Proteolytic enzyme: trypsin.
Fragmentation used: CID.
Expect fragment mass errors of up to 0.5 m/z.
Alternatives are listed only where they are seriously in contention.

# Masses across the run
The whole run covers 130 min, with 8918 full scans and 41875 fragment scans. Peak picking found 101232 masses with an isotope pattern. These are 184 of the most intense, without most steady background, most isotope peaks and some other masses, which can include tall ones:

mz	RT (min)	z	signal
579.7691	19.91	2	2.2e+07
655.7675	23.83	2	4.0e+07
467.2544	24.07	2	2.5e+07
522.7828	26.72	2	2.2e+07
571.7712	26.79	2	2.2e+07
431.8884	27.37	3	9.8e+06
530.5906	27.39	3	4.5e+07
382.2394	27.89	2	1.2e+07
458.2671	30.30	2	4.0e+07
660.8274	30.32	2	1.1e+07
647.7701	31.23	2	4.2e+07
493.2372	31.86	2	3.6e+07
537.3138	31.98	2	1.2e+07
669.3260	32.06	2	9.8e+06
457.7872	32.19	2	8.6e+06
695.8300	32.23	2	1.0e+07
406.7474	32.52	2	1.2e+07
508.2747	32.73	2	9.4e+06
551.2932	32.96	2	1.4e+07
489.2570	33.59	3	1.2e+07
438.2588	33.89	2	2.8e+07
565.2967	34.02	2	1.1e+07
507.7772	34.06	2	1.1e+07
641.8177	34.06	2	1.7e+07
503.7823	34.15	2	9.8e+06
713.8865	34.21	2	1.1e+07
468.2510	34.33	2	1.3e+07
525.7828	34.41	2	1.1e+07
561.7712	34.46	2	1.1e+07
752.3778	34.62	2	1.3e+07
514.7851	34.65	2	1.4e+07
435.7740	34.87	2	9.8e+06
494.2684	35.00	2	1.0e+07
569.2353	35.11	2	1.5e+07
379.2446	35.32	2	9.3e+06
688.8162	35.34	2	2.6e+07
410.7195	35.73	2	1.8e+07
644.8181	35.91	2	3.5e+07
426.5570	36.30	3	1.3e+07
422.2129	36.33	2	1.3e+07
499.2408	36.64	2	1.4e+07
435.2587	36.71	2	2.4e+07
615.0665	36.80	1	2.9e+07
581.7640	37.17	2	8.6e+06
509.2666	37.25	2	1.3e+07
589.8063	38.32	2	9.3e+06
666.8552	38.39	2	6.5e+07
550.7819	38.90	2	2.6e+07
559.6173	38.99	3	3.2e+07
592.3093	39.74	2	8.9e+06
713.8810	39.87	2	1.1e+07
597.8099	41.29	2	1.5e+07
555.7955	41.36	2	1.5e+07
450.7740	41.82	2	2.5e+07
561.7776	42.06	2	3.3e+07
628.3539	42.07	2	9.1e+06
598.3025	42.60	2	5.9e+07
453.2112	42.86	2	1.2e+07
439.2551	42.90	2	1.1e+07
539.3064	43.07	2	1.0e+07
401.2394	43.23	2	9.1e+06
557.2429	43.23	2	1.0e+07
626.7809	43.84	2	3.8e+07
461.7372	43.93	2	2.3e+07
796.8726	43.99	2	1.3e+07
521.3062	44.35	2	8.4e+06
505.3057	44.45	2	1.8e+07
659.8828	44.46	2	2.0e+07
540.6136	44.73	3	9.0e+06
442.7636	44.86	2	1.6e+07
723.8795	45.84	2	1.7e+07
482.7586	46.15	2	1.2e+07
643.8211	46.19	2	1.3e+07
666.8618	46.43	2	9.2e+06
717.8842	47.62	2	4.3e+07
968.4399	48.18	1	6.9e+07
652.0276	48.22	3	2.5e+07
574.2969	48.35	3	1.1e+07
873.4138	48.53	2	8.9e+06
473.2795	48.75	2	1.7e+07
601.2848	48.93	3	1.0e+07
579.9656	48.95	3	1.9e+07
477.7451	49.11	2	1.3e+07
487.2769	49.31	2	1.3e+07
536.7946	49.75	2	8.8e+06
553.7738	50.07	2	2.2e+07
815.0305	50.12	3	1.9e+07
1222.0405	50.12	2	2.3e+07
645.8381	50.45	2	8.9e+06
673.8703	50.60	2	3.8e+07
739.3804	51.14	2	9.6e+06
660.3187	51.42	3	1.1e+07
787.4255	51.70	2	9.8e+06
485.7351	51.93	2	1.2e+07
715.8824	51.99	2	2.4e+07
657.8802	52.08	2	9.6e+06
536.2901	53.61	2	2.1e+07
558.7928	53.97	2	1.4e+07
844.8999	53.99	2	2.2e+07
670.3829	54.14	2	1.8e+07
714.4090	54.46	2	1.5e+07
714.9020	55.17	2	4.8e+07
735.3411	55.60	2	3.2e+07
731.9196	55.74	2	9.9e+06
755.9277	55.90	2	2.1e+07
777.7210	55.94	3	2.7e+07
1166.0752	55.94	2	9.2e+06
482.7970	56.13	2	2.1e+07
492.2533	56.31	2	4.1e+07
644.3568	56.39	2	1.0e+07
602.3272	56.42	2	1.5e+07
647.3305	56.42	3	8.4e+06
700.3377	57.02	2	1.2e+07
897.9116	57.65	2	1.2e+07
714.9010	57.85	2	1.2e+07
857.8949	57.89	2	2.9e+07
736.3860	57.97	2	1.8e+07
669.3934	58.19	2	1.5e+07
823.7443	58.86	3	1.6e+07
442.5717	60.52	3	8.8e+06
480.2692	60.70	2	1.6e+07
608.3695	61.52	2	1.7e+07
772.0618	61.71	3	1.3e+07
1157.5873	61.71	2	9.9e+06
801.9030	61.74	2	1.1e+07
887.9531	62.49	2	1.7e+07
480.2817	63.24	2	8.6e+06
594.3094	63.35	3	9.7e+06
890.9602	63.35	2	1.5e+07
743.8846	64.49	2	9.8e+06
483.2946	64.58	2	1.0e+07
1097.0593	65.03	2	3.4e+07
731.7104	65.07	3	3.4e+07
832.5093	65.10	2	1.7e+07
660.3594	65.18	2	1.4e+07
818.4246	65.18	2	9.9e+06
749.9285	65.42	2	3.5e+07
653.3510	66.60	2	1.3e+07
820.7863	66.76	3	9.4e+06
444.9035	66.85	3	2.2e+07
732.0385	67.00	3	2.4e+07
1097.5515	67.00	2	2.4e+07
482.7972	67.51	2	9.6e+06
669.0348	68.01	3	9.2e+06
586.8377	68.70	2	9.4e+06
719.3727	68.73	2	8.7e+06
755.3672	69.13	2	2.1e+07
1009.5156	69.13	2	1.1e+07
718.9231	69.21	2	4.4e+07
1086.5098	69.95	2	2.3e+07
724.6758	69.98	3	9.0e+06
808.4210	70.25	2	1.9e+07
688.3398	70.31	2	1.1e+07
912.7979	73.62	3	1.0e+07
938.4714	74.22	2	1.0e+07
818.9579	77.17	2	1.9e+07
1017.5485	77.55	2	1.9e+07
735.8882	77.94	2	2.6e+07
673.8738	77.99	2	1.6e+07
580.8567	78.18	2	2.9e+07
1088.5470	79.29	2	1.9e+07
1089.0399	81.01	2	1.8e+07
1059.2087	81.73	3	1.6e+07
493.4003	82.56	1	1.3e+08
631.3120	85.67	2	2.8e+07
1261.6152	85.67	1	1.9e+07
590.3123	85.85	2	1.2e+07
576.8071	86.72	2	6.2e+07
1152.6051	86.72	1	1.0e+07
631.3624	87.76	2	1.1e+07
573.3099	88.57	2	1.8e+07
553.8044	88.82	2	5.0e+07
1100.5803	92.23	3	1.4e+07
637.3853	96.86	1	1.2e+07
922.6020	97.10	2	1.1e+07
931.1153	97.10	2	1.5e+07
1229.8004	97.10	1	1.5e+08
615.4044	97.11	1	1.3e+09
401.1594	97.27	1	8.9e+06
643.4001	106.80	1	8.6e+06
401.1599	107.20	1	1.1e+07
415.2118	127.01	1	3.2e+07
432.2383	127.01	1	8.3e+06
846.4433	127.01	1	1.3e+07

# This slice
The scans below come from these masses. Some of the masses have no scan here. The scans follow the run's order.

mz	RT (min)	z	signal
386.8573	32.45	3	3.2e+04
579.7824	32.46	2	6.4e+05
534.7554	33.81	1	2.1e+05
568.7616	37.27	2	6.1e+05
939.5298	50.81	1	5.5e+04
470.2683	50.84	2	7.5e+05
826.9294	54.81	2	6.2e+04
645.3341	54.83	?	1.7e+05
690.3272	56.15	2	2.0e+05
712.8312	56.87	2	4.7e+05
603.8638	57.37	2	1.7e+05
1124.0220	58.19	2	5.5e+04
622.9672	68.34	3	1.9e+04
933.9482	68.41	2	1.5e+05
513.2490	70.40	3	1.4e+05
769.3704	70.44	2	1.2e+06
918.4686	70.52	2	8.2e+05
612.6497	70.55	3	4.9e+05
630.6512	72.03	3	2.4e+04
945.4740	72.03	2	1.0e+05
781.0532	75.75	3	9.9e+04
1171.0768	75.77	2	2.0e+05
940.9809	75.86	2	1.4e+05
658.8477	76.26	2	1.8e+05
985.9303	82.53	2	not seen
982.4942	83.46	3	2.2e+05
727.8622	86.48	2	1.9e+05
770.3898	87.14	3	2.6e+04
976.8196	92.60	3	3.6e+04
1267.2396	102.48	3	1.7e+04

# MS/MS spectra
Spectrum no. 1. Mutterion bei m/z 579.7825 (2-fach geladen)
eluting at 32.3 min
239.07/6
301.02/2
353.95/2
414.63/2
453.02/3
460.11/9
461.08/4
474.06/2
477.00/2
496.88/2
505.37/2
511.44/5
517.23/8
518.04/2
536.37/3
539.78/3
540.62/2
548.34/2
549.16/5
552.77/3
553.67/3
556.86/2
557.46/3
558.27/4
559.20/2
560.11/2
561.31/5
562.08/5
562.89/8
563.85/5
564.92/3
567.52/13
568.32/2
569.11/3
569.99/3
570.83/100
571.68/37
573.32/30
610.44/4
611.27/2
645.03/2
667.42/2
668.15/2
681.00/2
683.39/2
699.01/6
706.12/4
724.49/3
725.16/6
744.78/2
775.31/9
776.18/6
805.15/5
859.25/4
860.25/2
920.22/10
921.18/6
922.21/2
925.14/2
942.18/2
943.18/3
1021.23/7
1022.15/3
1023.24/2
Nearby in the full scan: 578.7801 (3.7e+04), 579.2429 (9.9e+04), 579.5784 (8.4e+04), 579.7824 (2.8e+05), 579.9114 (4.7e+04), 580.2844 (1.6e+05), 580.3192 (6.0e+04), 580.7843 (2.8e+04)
Matches:
  HTDVMDAITR, probability 95%
Ions assigned:
- y4+, 460.11
- y6+ +MD, 706.12
- y7+ +V, 805.15
- y8+ +D, 920.22
- y9+ +T, 1021.23
- b2+ +HT, 239.07
- b4+ +DV, 453.02
- b6+ +MD, 699.01
- precursor-H2O++, 570.83
- y4+ isotope, 461.08
- y8+ isotope, 921.18
- y9+ isotope, 1022.15

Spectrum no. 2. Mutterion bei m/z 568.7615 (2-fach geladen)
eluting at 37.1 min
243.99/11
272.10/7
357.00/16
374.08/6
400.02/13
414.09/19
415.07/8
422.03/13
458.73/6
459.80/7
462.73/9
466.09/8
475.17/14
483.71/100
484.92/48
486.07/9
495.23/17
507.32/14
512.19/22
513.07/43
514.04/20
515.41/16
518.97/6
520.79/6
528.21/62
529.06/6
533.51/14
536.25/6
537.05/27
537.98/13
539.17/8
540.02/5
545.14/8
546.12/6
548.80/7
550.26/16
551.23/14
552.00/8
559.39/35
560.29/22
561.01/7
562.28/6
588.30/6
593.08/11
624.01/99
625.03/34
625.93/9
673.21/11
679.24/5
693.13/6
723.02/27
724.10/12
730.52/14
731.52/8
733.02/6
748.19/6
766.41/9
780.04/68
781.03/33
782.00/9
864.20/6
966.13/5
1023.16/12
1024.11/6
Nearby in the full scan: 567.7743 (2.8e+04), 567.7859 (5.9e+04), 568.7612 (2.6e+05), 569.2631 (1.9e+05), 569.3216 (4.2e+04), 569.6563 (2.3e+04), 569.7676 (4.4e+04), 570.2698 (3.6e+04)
Matches:
  IGWGVSDC[Carbamidomethyl]SR, probability 99%
Ions assigned:
- y3+ +C[Carbamidomethyl]SR, 422.03
- y4+ +D, 537.05
- y5+ +S, 624.01
- y6+ +V, 723.02
- y7+ +G, 780.04
- y8+ +W, 966.13
- y8++, 483.71
- y9+ +G, 1023.16
- y9++, 512.19
- b3+ +IGW, 357.00
- b4+ +G, 414.09
- b5+ +V, 513.07
- y2-H2O+, 243.99
- y4-H2O+, 518.97
- precursor-H2O++, 559.39
- b5+ isotope, 514.04
- y4+ isotope, 537.98
- y5+ isotope, 625.03
- y6+ isotope, 724.10
- y7+ isotope, 781.03
- y9+ isotope, 1024.11

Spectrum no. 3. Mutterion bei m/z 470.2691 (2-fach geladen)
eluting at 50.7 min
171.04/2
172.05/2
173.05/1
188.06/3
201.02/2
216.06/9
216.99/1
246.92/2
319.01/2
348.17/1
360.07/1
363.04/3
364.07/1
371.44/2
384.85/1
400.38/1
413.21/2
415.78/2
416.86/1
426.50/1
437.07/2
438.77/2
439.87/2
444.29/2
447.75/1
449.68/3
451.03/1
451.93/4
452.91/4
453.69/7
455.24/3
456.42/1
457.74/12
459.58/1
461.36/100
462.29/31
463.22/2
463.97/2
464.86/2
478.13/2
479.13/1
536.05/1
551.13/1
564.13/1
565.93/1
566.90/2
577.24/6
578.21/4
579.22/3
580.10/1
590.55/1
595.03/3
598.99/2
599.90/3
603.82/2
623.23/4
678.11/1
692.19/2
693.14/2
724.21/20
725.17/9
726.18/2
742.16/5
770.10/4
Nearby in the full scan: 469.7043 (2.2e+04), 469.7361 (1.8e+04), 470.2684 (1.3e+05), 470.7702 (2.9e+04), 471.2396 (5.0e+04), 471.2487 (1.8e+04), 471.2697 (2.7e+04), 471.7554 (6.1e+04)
Matches:
  NTFVFLAK, probability 85%
Ions assigned:
- y5+, 577.24
- y6+ +F, 724.21
- y7++ +T, 413.21
- b2+ +NT, 216.06
- b3+ +F, 363.04
- a2+, 188.06
- precursor-H2O++, 461.36
- y6+ isotope, 725.17

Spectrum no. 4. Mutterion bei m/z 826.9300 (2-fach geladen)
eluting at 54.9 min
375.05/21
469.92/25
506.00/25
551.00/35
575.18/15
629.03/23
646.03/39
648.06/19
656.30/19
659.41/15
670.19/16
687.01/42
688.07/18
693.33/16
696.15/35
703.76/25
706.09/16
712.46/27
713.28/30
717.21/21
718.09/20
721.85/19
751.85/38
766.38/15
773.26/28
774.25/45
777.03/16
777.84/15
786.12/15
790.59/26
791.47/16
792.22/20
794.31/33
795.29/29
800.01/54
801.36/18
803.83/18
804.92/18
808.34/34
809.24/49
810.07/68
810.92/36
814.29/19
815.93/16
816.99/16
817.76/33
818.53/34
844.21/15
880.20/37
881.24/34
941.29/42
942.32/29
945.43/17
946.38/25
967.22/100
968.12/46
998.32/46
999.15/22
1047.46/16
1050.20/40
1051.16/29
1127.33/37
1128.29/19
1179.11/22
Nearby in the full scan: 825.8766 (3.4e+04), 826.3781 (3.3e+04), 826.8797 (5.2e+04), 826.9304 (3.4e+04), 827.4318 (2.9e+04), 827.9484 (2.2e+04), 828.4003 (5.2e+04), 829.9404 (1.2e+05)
Matches:
  VFVQEGIYDQVVEK, probability 90%
Ions assigned:
- y3+ +VEK, 375.05
- y6+ +DQV, 717.21
- y7+ +Y, 880.20
- y9+ +GI, 1050.20
- y12++ +VQE, 703.76
- b7+, 773.26
- a5+, 575.18
- b10+ or y10+, 1179.11
- precursor-H2O++, 817.76

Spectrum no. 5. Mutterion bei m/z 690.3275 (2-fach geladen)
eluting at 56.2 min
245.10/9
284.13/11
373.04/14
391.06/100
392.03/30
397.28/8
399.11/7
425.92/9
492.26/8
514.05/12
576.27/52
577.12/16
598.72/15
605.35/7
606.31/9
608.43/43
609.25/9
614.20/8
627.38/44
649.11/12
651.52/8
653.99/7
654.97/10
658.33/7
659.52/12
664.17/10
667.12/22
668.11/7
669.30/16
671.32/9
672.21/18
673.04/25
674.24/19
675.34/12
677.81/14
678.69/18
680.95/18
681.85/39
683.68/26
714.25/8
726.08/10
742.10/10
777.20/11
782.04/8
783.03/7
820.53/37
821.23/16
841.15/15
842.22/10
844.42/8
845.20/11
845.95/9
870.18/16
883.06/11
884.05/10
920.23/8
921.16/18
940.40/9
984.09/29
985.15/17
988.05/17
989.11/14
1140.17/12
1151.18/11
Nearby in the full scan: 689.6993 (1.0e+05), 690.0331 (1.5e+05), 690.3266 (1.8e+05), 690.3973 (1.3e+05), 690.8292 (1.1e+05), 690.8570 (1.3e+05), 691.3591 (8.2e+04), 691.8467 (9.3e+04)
Matches:
  DIYFDLVDHDK, probability 60%
Ions assigned:
- y3+ +HDK, 399.11
- y4+ +D, 514.05
- y6+ +LV, 726.08
- y7+ +D, 841.15
- y9+ +YF, 1151.18
- y9++, 576.27
- b5+, 653.99
- y7+ isotope, 842.22

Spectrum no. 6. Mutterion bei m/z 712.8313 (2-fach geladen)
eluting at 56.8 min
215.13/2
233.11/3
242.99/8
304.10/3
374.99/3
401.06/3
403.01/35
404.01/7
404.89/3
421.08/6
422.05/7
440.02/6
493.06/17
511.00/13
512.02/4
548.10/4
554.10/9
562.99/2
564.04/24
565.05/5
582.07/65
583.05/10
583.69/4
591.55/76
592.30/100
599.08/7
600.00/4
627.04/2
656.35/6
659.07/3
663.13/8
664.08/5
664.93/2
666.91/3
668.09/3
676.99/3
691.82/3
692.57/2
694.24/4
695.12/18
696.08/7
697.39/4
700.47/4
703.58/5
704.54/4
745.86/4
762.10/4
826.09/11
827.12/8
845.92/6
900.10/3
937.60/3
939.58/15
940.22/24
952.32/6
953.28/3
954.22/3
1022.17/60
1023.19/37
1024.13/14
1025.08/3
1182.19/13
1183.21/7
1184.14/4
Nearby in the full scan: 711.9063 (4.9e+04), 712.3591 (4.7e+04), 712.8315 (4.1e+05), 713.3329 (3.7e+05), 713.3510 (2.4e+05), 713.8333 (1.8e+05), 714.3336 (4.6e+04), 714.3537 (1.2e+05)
Matches:
  IEC[Carbamidomethyl]PVYDMIER, probability 99%
Ions assigned:
- y2+ +ER, 304.10
- y4+ +MI, 548.10
- y5+ +D, 663.13
- y6+ +Y, 826.09
- y8+ +PV, 1022.17
- y9+ +C[Carbamidomethyl], 1182.19
- y9++, 591.55
- b2+ +IE, 242.99
- b3+ +C[Carbamidomethyl], 403.01
- b5+ +PV, 599.08
- b6+ +Y, 762.10
- a3+, 374.99
- b3+ isotope, 404.01
- y6+ isotope, 827.12
- y8+ isotope, 1023.19
- y9+ isotope, 1183.21

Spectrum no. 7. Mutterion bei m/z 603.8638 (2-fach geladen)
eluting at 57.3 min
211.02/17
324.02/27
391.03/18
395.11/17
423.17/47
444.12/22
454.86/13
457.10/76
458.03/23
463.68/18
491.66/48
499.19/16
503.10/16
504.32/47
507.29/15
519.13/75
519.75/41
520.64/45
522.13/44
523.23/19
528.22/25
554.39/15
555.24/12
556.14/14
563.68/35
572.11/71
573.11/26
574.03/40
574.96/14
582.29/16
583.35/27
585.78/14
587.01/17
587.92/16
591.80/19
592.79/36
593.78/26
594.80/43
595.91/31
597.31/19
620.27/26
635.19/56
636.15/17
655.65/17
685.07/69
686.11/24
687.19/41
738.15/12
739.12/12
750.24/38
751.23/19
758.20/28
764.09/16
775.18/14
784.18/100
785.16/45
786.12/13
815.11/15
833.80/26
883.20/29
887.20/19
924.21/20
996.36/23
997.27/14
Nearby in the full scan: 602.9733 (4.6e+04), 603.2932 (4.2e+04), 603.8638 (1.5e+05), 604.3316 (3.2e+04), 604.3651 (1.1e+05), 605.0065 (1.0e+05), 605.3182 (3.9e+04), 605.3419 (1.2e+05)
Matches:
  PILVVLDPQGR, probability 99%
Ions assigned:
- y4+, 457.10
- y5+ +D, 572.11
- y6+ +L, 685.07
- y7+ +V, 784.18
- y8+ +V, 883.20
- y9+ +L, 996.36
- b2+ +PI, 211.02
- b3+ +L, 324.02
- b4+ +V, 423.17
- b5+ +V, 522.13
- b6+ +L, 635.19
- b7+ +D, 750.24
- a4+, 395.11
- precursor-H2O++, 594.80
- y4+ isotope, 458.03
- b5+ isotope, 523.23
- y5+ isotope, 573.11
- b6+ isotope, 636.15
- y6+ isotope, 686.11
- b7+ isotope, 751.23
- y7+ isotope, 785.16
- y9+ isotope, 997.27

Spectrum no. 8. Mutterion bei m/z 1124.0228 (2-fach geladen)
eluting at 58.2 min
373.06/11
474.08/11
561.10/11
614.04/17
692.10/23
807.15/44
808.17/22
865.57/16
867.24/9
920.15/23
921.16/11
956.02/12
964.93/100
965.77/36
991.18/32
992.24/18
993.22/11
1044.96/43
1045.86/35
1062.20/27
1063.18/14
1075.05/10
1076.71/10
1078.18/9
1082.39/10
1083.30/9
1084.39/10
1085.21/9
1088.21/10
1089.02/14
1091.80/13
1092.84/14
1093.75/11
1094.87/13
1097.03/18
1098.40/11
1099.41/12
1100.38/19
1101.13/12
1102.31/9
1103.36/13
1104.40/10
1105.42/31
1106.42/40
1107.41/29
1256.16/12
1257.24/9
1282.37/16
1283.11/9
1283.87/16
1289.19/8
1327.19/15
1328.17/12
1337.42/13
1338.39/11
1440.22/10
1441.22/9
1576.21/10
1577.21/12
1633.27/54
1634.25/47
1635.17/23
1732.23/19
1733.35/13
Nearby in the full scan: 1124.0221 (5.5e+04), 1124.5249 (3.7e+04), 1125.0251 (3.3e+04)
Matches:
  SAC[Carbamidomethyl]PVVGGDDNLAALDMSTPTR, probability 99%
Ions assigned:
- y3+ +PTR, 373.06
- y4+ +T, 474.08
- y5+ +S, 561.10
- y6+ +M, 692.10
- y7+ +D, 807.15
- y8+ +L, 920.15
- y9+ +A, 991.18
- y10+ +A, 1062.20
- y19++, 964.93
- y20++ +C[Carbamidomethyl], 1044.96
- b6+, 614.04
- b13+, 1256.16
- b14+ +A, 1327.19
- y7+ isotope, 808.17
- y8+ isotope, 921.16
- y9+ isotope, 992.24
- y10+ isotope, 1063.18
- b13+ isotope, 1257.24
- b14+ isotope, 1328.17

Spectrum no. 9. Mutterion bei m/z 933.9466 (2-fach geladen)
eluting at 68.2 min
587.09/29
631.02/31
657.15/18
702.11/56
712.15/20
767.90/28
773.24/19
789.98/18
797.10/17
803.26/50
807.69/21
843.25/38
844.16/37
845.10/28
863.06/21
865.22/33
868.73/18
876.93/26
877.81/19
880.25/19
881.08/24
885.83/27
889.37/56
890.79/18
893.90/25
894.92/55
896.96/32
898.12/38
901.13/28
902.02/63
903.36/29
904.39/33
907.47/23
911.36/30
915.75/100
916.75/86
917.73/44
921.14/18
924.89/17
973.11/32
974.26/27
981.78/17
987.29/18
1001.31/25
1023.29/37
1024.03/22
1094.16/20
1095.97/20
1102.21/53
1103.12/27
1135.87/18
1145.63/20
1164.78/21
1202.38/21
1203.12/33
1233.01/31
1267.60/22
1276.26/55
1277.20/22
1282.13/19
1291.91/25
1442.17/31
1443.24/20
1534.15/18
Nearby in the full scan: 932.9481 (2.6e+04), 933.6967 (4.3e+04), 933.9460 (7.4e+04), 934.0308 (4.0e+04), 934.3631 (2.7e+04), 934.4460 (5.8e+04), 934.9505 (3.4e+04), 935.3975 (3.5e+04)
Matches:
  NFAGPEDLSAYDGLELR, probability 90%
Ions assigned:
- y5+, 587.09
- y6+ +D, 702.11
- y7+ +Y, 865.22
- y9+ +SA, 1023.29
- y14++, 767.90
- y15++ +A, 803.26
- y16++ +F, 876.93
- precursor-H2O++, 924.89

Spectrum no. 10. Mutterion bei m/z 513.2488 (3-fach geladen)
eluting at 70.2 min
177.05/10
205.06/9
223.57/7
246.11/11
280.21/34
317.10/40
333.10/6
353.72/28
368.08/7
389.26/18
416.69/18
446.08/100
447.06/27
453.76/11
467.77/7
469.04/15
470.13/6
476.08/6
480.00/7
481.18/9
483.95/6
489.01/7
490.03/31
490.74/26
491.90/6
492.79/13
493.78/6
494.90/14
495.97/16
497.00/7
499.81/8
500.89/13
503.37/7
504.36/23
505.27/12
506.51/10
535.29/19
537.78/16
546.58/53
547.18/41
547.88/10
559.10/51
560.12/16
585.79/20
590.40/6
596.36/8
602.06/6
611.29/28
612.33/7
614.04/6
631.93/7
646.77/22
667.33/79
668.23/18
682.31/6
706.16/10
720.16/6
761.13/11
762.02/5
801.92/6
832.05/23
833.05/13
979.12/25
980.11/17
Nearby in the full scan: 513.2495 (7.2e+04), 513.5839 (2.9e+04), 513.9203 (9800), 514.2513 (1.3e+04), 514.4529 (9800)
Matches:
  GFYTYEAFIEAAR, probability 99%
Ions assigned:
- y2+ +AR, 246.11
- y3+ +A, 317.10
- y4+ +E, 446.08
- y4++, 223.57
- y5+ +I, 559.10
- y5++, 280.21
- y6+ +F, 706.16
- y6++, 353.72
- y7++ +A, 389.26
- y8++ +E, 453.76
- y9++ +Y, 535.29
- y10++ +T, 585.79
- y11++ +Y, 667.33
- b2+ +GF, 205.06
- b3+ +Y, 368.08
- b4+ +T, 469.04
- b5+ +Y, 631.93
- b6+ +E, 761.13
- b7+ +A, 832.05
- b7++, 416.69
- b8+ +F, 979.12
- b8++, 490.03
- b9++ +I, 546.58
- b10++ +E, 611.29
- b11++ +A, 646.77
- b12++ +A, 682.31
- b5-H2O+, 614.04
- b8-H2O++, 481.18
- b9-H2O++, 537.78
- b10-H2O++, 602.06
- a2+, 177.05
- y4+ isotope, 447.06
- b4+ isotope, 470.13
- y5+ isotope, 560.12
- b6+ isotope, 762.02
- b7+ isotope, 833.05
- b8+ isotope, 980.11

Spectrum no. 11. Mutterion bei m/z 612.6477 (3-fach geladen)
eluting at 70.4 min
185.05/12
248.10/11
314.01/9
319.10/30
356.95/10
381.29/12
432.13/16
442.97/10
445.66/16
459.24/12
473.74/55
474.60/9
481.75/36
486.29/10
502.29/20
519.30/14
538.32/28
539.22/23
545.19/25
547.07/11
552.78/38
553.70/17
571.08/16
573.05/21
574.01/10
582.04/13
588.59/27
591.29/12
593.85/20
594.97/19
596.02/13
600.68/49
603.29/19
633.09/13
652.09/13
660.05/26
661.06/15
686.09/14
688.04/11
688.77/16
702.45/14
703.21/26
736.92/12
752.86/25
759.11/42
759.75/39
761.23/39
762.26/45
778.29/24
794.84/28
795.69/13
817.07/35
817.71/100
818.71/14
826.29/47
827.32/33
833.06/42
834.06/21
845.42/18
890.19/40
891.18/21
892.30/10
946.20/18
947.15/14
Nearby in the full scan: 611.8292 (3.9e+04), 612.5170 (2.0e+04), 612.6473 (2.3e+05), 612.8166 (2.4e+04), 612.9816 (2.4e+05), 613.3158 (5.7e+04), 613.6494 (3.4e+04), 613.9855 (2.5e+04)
Matches:
  AIEEGADFIETDILATK, probability 85%
  AIEEGADFIETDIIATK, probability 15%
I/L variants: identical fragment masses.
Ions assigned, assuming the first:
- y2+ +TK, 248.10
- y3+ +A, 319.10
- y4+ +L, 432.13
- y5+ +I, 545.19
- y6+ +D, 660.05
- y7+ +T, 761.23
- y8+ +E, 890.19
- y8++, 445.66
- y9++ +I, 502.29
- y11++ +DF, 633.09
- y14++ +EGA, 762.26
- y15++ +E, 826.29
- b2+ +AI, 185.05
- b3+ +E, 314.01
- b4+ +E, 442.97
- b6+ +GA, 571.08
- b7+ +D, 686.09
- b8+ +F, 833.06
- b9+ +I, 946.20
- b9++, 473.74
- b10++ +E, 538.32
- b11++ +T, 588.59
- b14++ +DIL, 759.11
- b15++ +A, 794.84
- b16++ +T, 845.42
- y6+ isotope, 661.06
- b8+ isotope, 834.06
- y8+ isotope, 891.18
- b9+ isotope, 947.15

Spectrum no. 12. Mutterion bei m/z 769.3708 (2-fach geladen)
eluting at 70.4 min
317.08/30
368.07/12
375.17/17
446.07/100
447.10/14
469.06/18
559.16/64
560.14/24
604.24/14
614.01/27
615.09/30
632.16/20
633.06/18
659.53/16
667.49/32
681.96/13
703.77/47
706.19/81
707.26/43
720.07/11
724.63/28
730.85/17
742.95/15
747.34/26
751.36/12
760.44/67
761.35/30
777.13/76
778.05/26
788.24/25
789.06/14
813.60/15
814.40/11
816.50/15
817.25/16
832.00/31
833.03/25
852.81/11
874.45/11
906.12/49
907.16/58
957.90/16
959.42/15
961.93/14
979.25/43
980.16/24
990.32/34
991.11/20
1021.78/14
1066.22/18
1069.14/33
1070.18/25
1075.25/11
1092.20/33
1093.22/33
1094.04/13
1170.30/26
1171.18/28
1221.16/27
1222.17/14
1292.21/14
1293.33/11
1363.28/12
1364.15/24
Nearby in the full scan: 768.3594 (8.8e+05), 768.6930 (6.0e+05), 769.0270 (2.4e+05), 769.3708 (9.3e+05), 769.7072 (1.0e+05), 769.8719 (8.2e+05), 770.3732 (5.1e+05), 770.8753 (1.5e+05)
Same neutral mass as scan 10, in a different charge state and at about the same time. Recurring here: scan 10's b5+, b7+, b8+, y3+, y4+, y5+, y6+ and y11++.
Matches:
  GFYTYEAFIEAAR, probability 99%
Ions assigned:
- y3+ +AAR, 317.08
- y4+ +E, 446.07
- y5+ +I, 559.16
- y6+ +F, 706.19
- y7+ +A, 777.13
- y8+ +E, 906.12
- y9+ +Y, 1069.14
- y10+ +T, 1170.30
- y11++ +Y, 667.49
- b3+ +GFY, 368.07
- b4+ +T, 469.06
- b5+ +Y, 632.16
- b7+ +EA, 832.00
- b8+ +F, 979.25
- b9+ +I, 1092.20
- b10+ +E, 1221.16
- b11+ +A, 1292.21
- b12+ +A, 1363.28
- b5-H2O+, 614.01
- b6-H2O+, 742.95
- precursor-H2O++, 760.44
- y4+ isotope, 447.10
- y5+ isotope, 560.14
- y6+ isotope, 707.26
- y7+ isotope, 778.05
- b8+ isotope, 980.16
- y9+ isotope, 1070.18
- b10+ isotope, 1222.17
- b11+ isotope, 1293.33

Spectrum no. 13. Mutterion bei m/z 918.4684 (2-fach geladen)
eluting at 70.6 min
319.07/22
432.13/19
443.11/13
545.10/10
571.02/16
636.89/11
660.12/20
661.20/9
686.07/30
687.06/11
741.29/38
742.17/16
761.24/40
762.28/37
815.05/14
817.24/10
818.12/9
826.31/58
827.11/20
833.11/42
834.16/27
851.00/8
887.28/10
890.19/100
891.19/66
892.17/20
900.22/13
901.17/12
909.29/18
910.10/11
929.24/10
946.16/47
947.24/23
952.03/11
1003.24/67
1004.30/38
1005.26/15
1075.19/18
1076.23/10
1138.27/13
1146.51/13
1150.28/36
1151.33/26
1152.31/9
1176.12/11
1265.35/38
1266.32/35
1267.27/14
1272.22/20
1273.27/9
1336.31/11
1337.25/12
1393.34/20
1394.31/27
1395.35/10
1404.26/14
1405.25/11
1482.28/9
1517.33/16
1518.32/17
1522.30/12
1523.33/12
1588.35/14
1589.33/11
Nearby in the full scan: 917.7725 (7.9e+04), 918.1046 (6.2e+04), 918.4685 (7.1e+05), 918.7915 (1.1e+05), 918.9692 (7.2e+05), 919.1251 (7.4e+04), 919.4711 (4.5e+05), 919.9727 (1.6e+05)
Same neutral mass as scan 11, in a different charge state and at about the same time. The peaks in common include scan 11's b9+, y3+, y4+, y5+, y6+, y7+, y8+ and y15++.
Matches:
  AIEEGADFIETDILATK, probability 85%
  AIEEGADFIETDIIATK, probability 15%
I/L variants: identical fragment masses.
Ions assigned, assuming the first:
- y3+ +ATK, 319.07
- y4+ +L, 432.13
- y5+ +I, 545.10
- y6+ +D, 660.12
- y7+ +T, 761.24
- y8+ +E, 890.19
- y9+ +I, 1003.24
- y10+ +F, 1150.28
- y11+ +D, 1265.35
- y12+ +A, 1336.31
- y13+ +G, 1393.34
- y14+ +E, 1522.30
- y15++ +E, 826.31
- b4+, 443.11
- b6+ +GA, 571.02
- b7+ +D, 686.07
- b8+ +F, 833.11
- b9+ +I, 946.16
- b10+ +E, 1075.19
- b11+ +T, 1176.12
- b13+ +DI, 1404.26
- b14+ +L, 1517.33
- b15+ +A, 1588.35
- b8-H2O+, 815.05
- precursor-H2O++, 909.29
- y6+ isotope, 661.20
- b7+ isotope, 687.06
- b8+ isotope, 834.16
- y8+ isotope, 891.19
- b9+ isotope, 947.24
- y9+ isotope, 1004.30
- b10+ isotope, 1076.23
- y10+ isotope, 1151.33
- y11+ isotope, 1266.32
- b13+ isotope, 1405.25
- b14+ isotope, 1518.32
- y14+ isotope, 1523.33
- b15+ isotope, 1589.33

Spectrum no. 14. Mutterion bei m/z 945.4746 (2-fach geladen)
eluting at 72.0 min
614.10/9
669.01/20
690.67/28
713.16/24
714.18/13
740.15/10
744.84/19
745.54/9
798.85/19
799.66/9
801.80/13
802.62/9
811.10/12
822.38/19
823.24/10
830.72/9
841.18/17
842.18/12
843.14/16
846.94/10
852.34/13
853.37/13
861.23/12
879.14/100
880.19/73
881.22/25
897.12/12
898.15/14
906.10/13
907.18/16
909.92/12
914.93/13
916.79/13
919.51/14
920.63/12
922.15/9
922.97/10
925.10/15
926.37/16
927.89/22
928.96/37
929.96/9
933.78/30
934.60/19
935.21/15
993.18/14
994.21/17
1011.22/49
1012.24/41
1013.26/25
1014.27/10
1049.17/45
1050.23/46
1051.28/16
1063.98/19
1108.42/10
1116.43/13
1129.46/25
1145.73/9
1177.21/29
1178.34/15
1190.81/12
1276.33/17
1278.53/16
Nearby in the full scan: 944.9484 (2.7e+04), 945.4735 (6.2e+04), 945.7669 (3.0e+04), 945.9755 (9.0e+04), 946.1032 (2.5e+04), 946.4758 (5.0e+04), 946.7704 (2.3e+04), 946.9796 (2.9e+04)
Matches:
  GEWQIVQGLPIDEYSR, probability 99%
Ions assigned:
- y5+, 669.01
- y7+ +PI, 879.14
- y9+ +GL, 1049.17
- y10+ +Q, 1177.21
- y11+ +V, 1276.33
- y14++ +WQI, 852.34
- b5+, 614.10
- b6+ +V, 713.16
- b7+ +Q, 841.18
- b8+ +G, 898.15
- b9+ +L, 1011.22
- b10+ +P, 1108.42
- b9-H2O+, 993.18
- b9-NH3+, 994.21
- b6+ isotope, 714.18
- b7+ isotope, 842.18
- y10+ isotope, 1178.34

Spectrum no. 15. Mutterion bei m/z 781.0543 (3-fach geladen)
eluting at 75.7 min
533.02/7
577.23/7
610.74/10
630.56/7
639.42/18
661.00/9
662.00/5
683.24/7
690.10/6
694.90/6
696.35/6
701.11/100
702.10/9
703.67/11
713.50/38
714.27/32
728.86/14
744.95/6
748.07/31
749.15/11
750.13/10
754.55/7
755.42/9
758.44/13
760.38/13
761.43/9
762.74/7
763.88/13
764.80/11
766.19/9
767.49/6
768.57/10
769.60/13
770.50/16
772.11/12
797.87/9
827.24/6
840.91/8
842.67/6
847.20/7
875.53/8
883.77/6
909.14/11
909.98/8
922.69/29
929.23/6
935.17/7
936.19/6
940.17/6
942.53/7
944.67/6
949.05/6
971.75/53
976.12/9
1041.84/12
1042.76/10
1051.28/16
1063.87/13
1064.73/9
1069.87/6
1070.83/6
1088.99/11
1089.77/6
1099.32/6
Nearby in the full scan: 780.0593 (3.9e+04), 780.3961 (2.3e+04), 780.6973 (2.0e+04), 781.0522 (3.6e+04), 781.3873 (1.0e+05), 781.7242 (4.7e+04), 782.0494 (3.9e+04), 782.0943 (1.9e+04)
Matches:
  LTYTLDDIEGPFEVSQDGTIK, probability 99%
Ions assigned:
- y11++, 610.74
- y12++ +G, 639.42
- y14++ +IE, 760.38
- y16++ +DD, 875.53
- y19++ +YTL, 1063.87
- b13++, 748.07
- b14++ +V, 797.87
- b15++ +S, 840.91
- b19++, 1041.84

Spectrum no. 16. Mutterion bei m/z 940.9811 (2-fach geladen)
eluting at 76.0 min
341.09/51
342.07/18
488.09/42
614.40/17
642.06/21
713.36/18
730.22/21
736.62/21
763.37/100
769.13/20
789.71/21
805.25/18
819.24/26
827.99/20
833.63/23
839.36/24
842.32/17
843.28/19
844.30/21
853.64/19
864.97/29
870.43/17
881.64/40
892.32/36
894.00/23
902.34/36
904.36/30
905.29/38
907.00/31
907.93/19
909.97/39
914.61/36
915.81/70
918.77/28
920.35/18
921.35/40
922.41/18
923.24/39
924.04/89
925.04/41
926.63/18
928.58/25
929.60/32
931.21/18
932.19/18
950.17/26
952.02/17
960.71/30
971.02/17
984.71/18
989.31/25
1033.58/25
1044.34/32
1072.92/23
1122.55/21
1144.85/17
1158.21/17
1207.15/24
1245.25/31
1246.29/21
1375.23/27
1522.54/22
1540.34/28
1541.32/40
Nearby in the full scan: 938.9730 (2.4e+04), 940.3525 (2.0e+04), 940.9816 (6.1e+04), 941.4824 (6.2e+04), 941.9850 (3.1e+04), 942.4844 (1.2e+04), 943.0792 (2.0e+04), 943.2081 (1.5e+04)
Matches:
  LTEEYSDSLLEIFPPK, probability 70%
Ions assigned:
- y3+ +PPK, 341.09
- y4+ +F, 488.09
- y6+ +EI, 730.22
- y7+ +L, 843.28
- y10+ +DSL, 1158.21
- y11+ +S, 1245.25
- y13++ +EY, 769.13
- y14++ +E, 833.63
- b13+, 1540.34
- b8-H2O+, 907.00
- b13-H2O+, 1522.54
- b8-H2O+ isotope, 907.93
- y11+ isotope, 1246.29

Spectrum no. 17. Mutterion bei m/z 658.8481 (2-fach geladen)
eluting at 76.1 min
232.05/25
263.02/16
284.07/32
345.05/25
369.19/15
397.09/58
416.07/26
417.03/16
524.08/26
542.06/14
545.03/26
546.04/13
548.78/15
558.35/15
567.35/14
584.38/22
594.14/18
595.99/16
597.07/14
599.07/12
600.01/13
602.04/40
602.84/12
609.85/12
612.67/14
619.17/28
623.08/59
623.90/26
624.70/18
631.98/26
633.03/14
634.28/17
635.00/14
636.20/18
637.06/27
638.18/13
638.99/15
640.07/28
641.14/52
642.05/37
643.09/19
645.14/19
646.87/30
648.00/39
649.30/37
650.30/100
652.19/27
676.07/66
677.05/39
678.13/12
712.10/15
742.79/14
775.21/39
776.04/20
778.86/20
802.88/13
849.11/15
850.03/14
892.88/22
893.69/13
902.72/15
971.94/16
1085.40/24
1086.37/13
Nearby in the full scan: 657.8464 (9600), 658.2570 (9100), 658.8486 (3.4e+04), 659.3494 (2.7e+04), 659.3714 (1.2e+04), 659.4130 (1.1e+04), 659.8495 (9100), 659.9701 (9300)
Matches:
  EALDLVMEAIGR, probability 99%
Ions assigned:
- y2+ +GR, 232.05
- y3+ +I, 345.05
- y4+ +A, 416.07
- y5+ +E, 545.03
- y6+ +M, 676.07
- y7+ +V, 775.21
- y11++, 594.14
- b5+, 542.06
- b6+ +V, 641.14
- b10+, 1085.40
- b5-H2O+, 524.08
- b6-H2O+, 623.08
- b6-H2O+ isotope, 623.90
- y7+ isotope, 776.04
- b10+ isotope, 1086.37

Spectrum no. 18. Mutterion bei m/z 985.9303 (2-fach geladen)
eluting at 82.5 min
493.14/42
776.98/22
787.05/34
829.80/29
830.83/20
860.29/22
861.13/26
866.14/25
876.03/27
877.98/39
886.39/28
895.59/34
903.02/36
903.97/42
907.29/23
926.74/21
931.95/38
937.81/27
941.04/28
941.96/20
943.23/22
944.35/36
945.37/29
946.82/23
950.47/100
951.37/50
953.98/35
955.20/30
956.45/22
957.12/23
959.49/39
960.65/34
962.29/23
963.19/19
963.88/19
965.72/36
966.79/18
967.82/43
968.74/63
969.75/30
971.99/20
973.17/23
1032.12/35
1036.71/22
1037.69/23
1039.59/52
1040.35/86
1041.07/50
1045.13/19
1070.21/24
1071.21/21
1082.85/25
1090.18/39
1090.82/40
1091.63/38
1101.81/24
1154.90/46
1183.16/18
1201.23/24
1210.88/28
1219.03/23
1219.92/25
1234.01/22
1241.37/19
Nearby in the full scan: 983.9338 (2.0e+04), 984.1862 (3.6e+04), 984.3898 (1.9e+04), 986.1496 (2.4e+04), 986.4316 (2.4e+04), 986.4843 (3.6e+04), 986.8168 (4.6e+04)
Matches: no peptide assigned

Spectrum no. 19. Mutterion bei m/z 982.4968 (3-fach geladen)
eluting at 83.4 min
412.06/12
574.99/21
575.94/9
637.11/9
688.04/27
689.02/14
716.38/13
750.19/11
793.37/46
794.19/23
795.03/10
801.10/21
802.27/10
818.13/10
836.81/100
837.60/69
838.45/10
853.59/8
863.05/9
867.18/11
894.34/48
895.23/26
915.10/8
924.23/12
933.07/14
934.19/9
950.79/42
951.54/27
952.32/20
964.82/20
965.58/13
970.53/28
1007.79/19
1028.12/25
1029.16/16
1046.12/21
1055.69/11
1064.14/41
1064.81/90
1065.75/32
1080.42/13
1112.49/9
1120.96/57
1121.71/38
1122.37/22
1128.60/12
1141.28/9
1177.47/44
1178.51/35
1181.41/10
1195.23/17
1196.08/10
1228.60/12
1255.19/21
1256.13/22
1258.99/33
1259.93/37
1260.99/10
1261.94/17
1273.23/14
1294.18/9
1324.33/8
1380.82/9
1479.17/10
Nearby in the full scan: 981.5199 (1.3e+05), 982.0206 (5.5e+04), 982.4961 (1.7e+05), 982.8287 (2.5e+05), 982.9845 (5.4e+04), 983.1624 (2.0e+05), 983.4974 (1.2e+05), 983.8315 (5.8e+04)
Matches:
  QGNEYLINLIDSPGHVDFSSEVTAALR, probability 99%
Ions assigned:
- y10+, 1080.42
- y13++ +HVD, 716.38
- y15++ +PG, 793.37
- y16++ +S, 836.81
- y17++ +D, 894.34
- y18++ +I, 950.79
- y19++ +L, 1007.79
- y20++ +N, 1064.81
- y21++ +I, 1120.96
- y22++ +L, 1177.47
- y25++ +NEY, 1380.82
- b24++, 1294.18
- b16-H2O++, 867.18
- b23++ or y23++, 1258.99

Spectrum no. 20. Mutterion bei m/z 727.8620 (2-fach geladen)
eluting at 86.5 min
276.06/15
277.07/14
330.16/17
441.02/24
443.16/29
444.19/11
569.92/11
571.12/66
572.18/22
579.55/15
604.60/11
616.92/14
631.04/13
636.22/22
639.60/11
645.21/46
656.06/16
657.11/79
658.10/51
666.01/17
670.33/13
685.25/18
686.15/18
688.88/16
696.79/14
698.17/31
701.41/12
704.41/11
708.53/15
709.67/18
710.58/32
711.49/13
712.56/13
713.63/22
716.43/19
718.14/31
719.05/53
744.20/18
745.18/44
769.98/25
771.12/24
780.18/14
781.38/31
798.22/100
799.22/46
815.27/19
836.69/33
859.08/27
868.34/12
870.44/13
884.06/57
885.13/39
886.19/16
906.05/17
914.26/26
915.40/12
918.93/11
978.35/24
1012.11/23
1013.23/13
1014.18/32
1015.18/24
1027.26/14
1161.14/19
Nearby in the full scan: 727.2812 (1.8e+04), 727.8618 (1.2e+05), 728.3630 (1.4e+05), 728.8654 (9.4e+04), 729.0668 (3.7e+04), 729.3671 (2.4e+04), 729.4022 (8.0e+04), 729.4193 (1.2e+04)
Matches:
  SEILQNLSEFQF, probability 99%
Ions assigned:
- y3+ +FQF, 441.02
- y4+ +E, 569.92
- y5+ +S, 657.11
- y6+ +L, 769.98
- y7+ +N, 884.06
- y8+ +Q, 1012.11
- b3+ +SEI, 330.16
- b4+ +L, 443.16
- b5+ +Q, 571.12
- b6+ +N, 685.25
- b7+ +L, 798.22
- b9+ +SE, 1014.18
- b10+ +F, 1161.14
- b7-H2O+, 780.18
- precursor-H2O++, 719.05
- b4+ isotope, 444.19
- b5+ isotope, 572.18
- b7+ isotope, 799.22
- y8+ isotope, 1013.23
- b9+ isotope, 1015.18

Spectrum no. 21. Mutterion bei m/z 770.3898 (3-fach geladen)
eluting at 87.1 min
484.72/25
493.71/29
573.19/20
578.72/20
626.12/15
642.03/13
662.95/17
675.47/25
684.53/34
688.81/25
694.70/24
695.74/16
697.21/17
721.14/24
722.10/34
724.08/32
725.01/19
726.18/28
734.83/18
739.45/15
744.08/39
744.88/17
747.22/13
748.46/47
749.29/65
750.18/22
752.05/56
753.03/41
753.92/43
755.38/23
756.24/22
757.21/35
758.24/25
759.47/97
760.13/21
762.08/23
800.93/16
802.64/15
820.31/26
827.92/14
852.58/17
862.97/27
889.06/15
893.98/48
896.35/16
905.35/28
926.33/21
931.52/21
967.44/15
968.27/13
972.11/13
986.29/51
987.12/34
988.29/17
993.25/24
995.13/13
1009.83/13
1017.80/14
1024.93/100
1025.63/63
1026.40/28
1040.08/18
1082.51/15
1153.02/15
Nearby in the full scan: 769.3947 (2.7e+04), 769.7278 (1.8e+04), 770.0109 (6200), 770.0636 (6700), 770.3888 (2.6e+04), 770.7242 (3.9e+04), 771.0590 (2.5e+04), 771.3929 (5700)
Matches:
  FLDM[Oxidation]FGDVVLGIPHSLFEEK, probability 99%
Ions assigned:
- y8+, 986.29
- y10++ +GI, 578.72
- y16++, 893.98
- y17++ +M[Oxidation], 967.44
- y18++ +D, 1024.93
- b18++, 1017.80
- y9-NH3+ or b19++, 1082.51
- y8+ isotope, 987.12

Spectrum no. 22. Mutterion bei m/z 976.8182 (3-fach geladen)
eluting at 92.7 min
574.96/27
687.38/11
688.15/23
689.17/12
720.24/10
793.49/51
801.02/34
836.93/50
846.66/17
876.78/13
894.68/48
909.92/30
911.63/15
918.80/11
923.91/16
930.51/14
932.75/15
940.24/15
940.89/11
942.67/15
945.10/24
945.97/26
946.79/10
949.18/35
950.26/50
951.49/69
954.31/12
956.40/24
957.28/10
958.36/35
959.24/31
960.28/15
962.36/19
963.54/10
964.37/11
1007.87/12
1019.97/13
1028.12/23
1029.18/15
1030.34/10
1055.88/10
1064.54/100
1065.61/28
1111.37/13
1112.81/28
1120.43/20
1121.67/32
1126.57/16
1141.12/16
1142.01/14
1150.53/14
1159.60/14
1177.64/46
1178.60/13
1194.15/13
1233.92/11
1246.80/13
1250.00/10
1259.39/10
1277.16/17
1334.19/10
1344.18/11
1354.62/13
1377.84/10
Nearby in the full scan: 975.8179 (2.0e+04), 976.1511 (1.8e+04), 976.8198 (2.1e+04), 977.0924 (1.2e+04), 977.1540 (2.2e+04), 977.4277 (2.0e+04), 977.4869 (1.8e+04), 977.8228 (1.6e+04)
Against scan 19, the neutral mass is about 17.04 Da lighter. The peaks in common include scan 19's y15++, y16++, y17++, y20++ and y22++.
Matches:
  [Gln->pyro-Glu]-QGNEYLINLIDSPGHVDFSSEVTAALR, probability 99%
Ions assigned:
- y15++, 793.49
- y16++ +S, 836.93
- y17++ +D, 894.68
- y20++ +NLI, 1064.54
- y22++ +LI, 1177.64
- b5+, 574.96
- b6+ +L, 688.15
- b7+ +I, 801.02
- b9+ +NL, 1028.12
- b26++, 1377.84
- b23++ or y23-H2O++, 1250.00
- b6+ isotope, 689.17
- b9+ isotope, 1029.18

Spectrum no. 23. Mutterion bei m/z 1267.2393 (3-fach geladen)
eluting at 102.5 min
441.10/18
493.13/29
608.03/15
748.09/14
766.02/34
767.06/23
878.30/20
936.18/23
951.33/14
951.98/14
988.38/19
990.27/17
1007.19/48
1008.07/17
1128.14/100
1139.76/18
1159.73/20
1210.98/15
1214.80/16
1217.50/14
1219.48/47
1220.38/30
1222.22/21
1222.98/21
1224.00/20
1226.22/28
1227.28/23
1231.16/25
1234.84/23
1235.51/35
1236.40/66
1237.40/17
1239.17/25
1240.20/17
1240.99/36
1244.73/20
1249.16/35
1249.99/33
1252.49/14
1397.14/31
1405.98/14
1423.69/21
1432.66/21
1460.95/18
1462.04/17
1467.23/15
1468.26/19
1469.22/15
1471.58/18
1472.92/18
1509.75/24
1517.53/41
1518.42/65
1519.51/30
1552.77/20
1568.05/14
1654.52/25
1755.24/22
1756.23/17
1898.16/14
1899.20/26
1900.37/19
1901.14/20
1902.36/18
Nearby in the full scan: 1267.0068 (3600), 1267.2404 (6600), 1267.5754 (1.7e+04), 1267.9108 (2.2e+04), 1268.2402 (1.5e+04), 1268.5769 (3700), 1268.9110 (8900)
Matches:
  FLGPFSEQTPSYLTGEFPGDYGWDTAGLSADPETF, probability 90%
Ions assigned:
- y4+, 493.13
- y5+ +D, 608.03
- y7+ +SA, 766.02
- y9+ +GL, 936.18
- b17++, 951.33
- b25++, 1397.14
- b26++ +A, 1432.66
- b27++ +G, 1460.95
- b28++ +L, 1517.53
- b31++ +SAD, 1654.52
- y7-H2O+, 748.09
- b9-NH3+, 990.27
- b26-H2O++, 1423.69
- y10+ or b9+, 1007.19

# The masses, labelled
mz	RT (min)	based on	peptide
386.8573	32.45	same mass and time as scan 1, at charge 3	HTDVMDAITR
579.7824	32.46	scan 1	HTDVMDAITR
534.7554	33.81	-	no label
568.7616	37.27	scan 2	IGWGVSDC[Carbamidomethyl]SR
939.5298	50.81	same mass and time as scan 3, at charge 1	NTFVFLAK
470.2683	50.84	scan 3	NTFVFLAK
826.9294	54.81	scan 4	VFVQEGIYDQVVEK
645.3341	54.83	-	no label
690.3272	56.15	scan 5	DIYFDLVDHDK (uncertain)
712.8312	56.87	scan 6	IEC[Carbamidomethyl]PVYDMIER
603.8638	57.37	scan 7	PILVVLDPQGR
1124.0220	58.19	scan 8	SAC[Carbamidomethyl]PVVGGDDNLAALDMSTPTR
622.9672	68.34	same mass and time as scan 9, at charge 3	NFAGPEDLSAYDGLELR
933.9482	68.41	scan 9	NFAGPEDLSAYDGLELR
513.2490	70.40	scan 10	GFYTYEAFIEAAR
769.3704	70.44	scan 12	GFYTYEAFIEAAR
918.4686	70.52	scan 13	AIEEGADFIETDILATK
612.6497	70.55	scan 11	AIEEGADFIETDILATK
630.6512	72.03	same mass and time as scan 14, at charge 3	GEWQIVQGLPIDEYSR
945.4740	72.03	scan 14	GEWQIVQGLPIDEYSR
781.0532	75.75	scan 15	LTYTLDDIEGPFEVSQDGTIK
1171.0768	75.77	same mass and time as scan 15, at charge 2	LTYTLDDIEGPFEVSQDGTIK
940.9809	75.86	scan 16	LTEEYSDSLLEIFPPK (uncertain)
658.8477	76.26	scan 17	EALDLVMEAIGR
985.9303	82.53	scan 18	no label
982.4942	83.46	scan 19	QGNEYLINLIDSPGHVDFSSEVTAALR
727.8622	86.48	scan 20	SEILQNLSEFQF
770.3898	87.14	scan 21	FLDM[Oxidation]FGDVVLGIPHSLFEEK
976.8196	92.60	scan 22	[Gln->pyro-Glu]-QGNEYLINLIDSPGHVDFSSEVTAALR
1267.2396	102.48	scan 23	FLGPFSEQTPSYLTGEFPGDYGWDTAGLSADPETF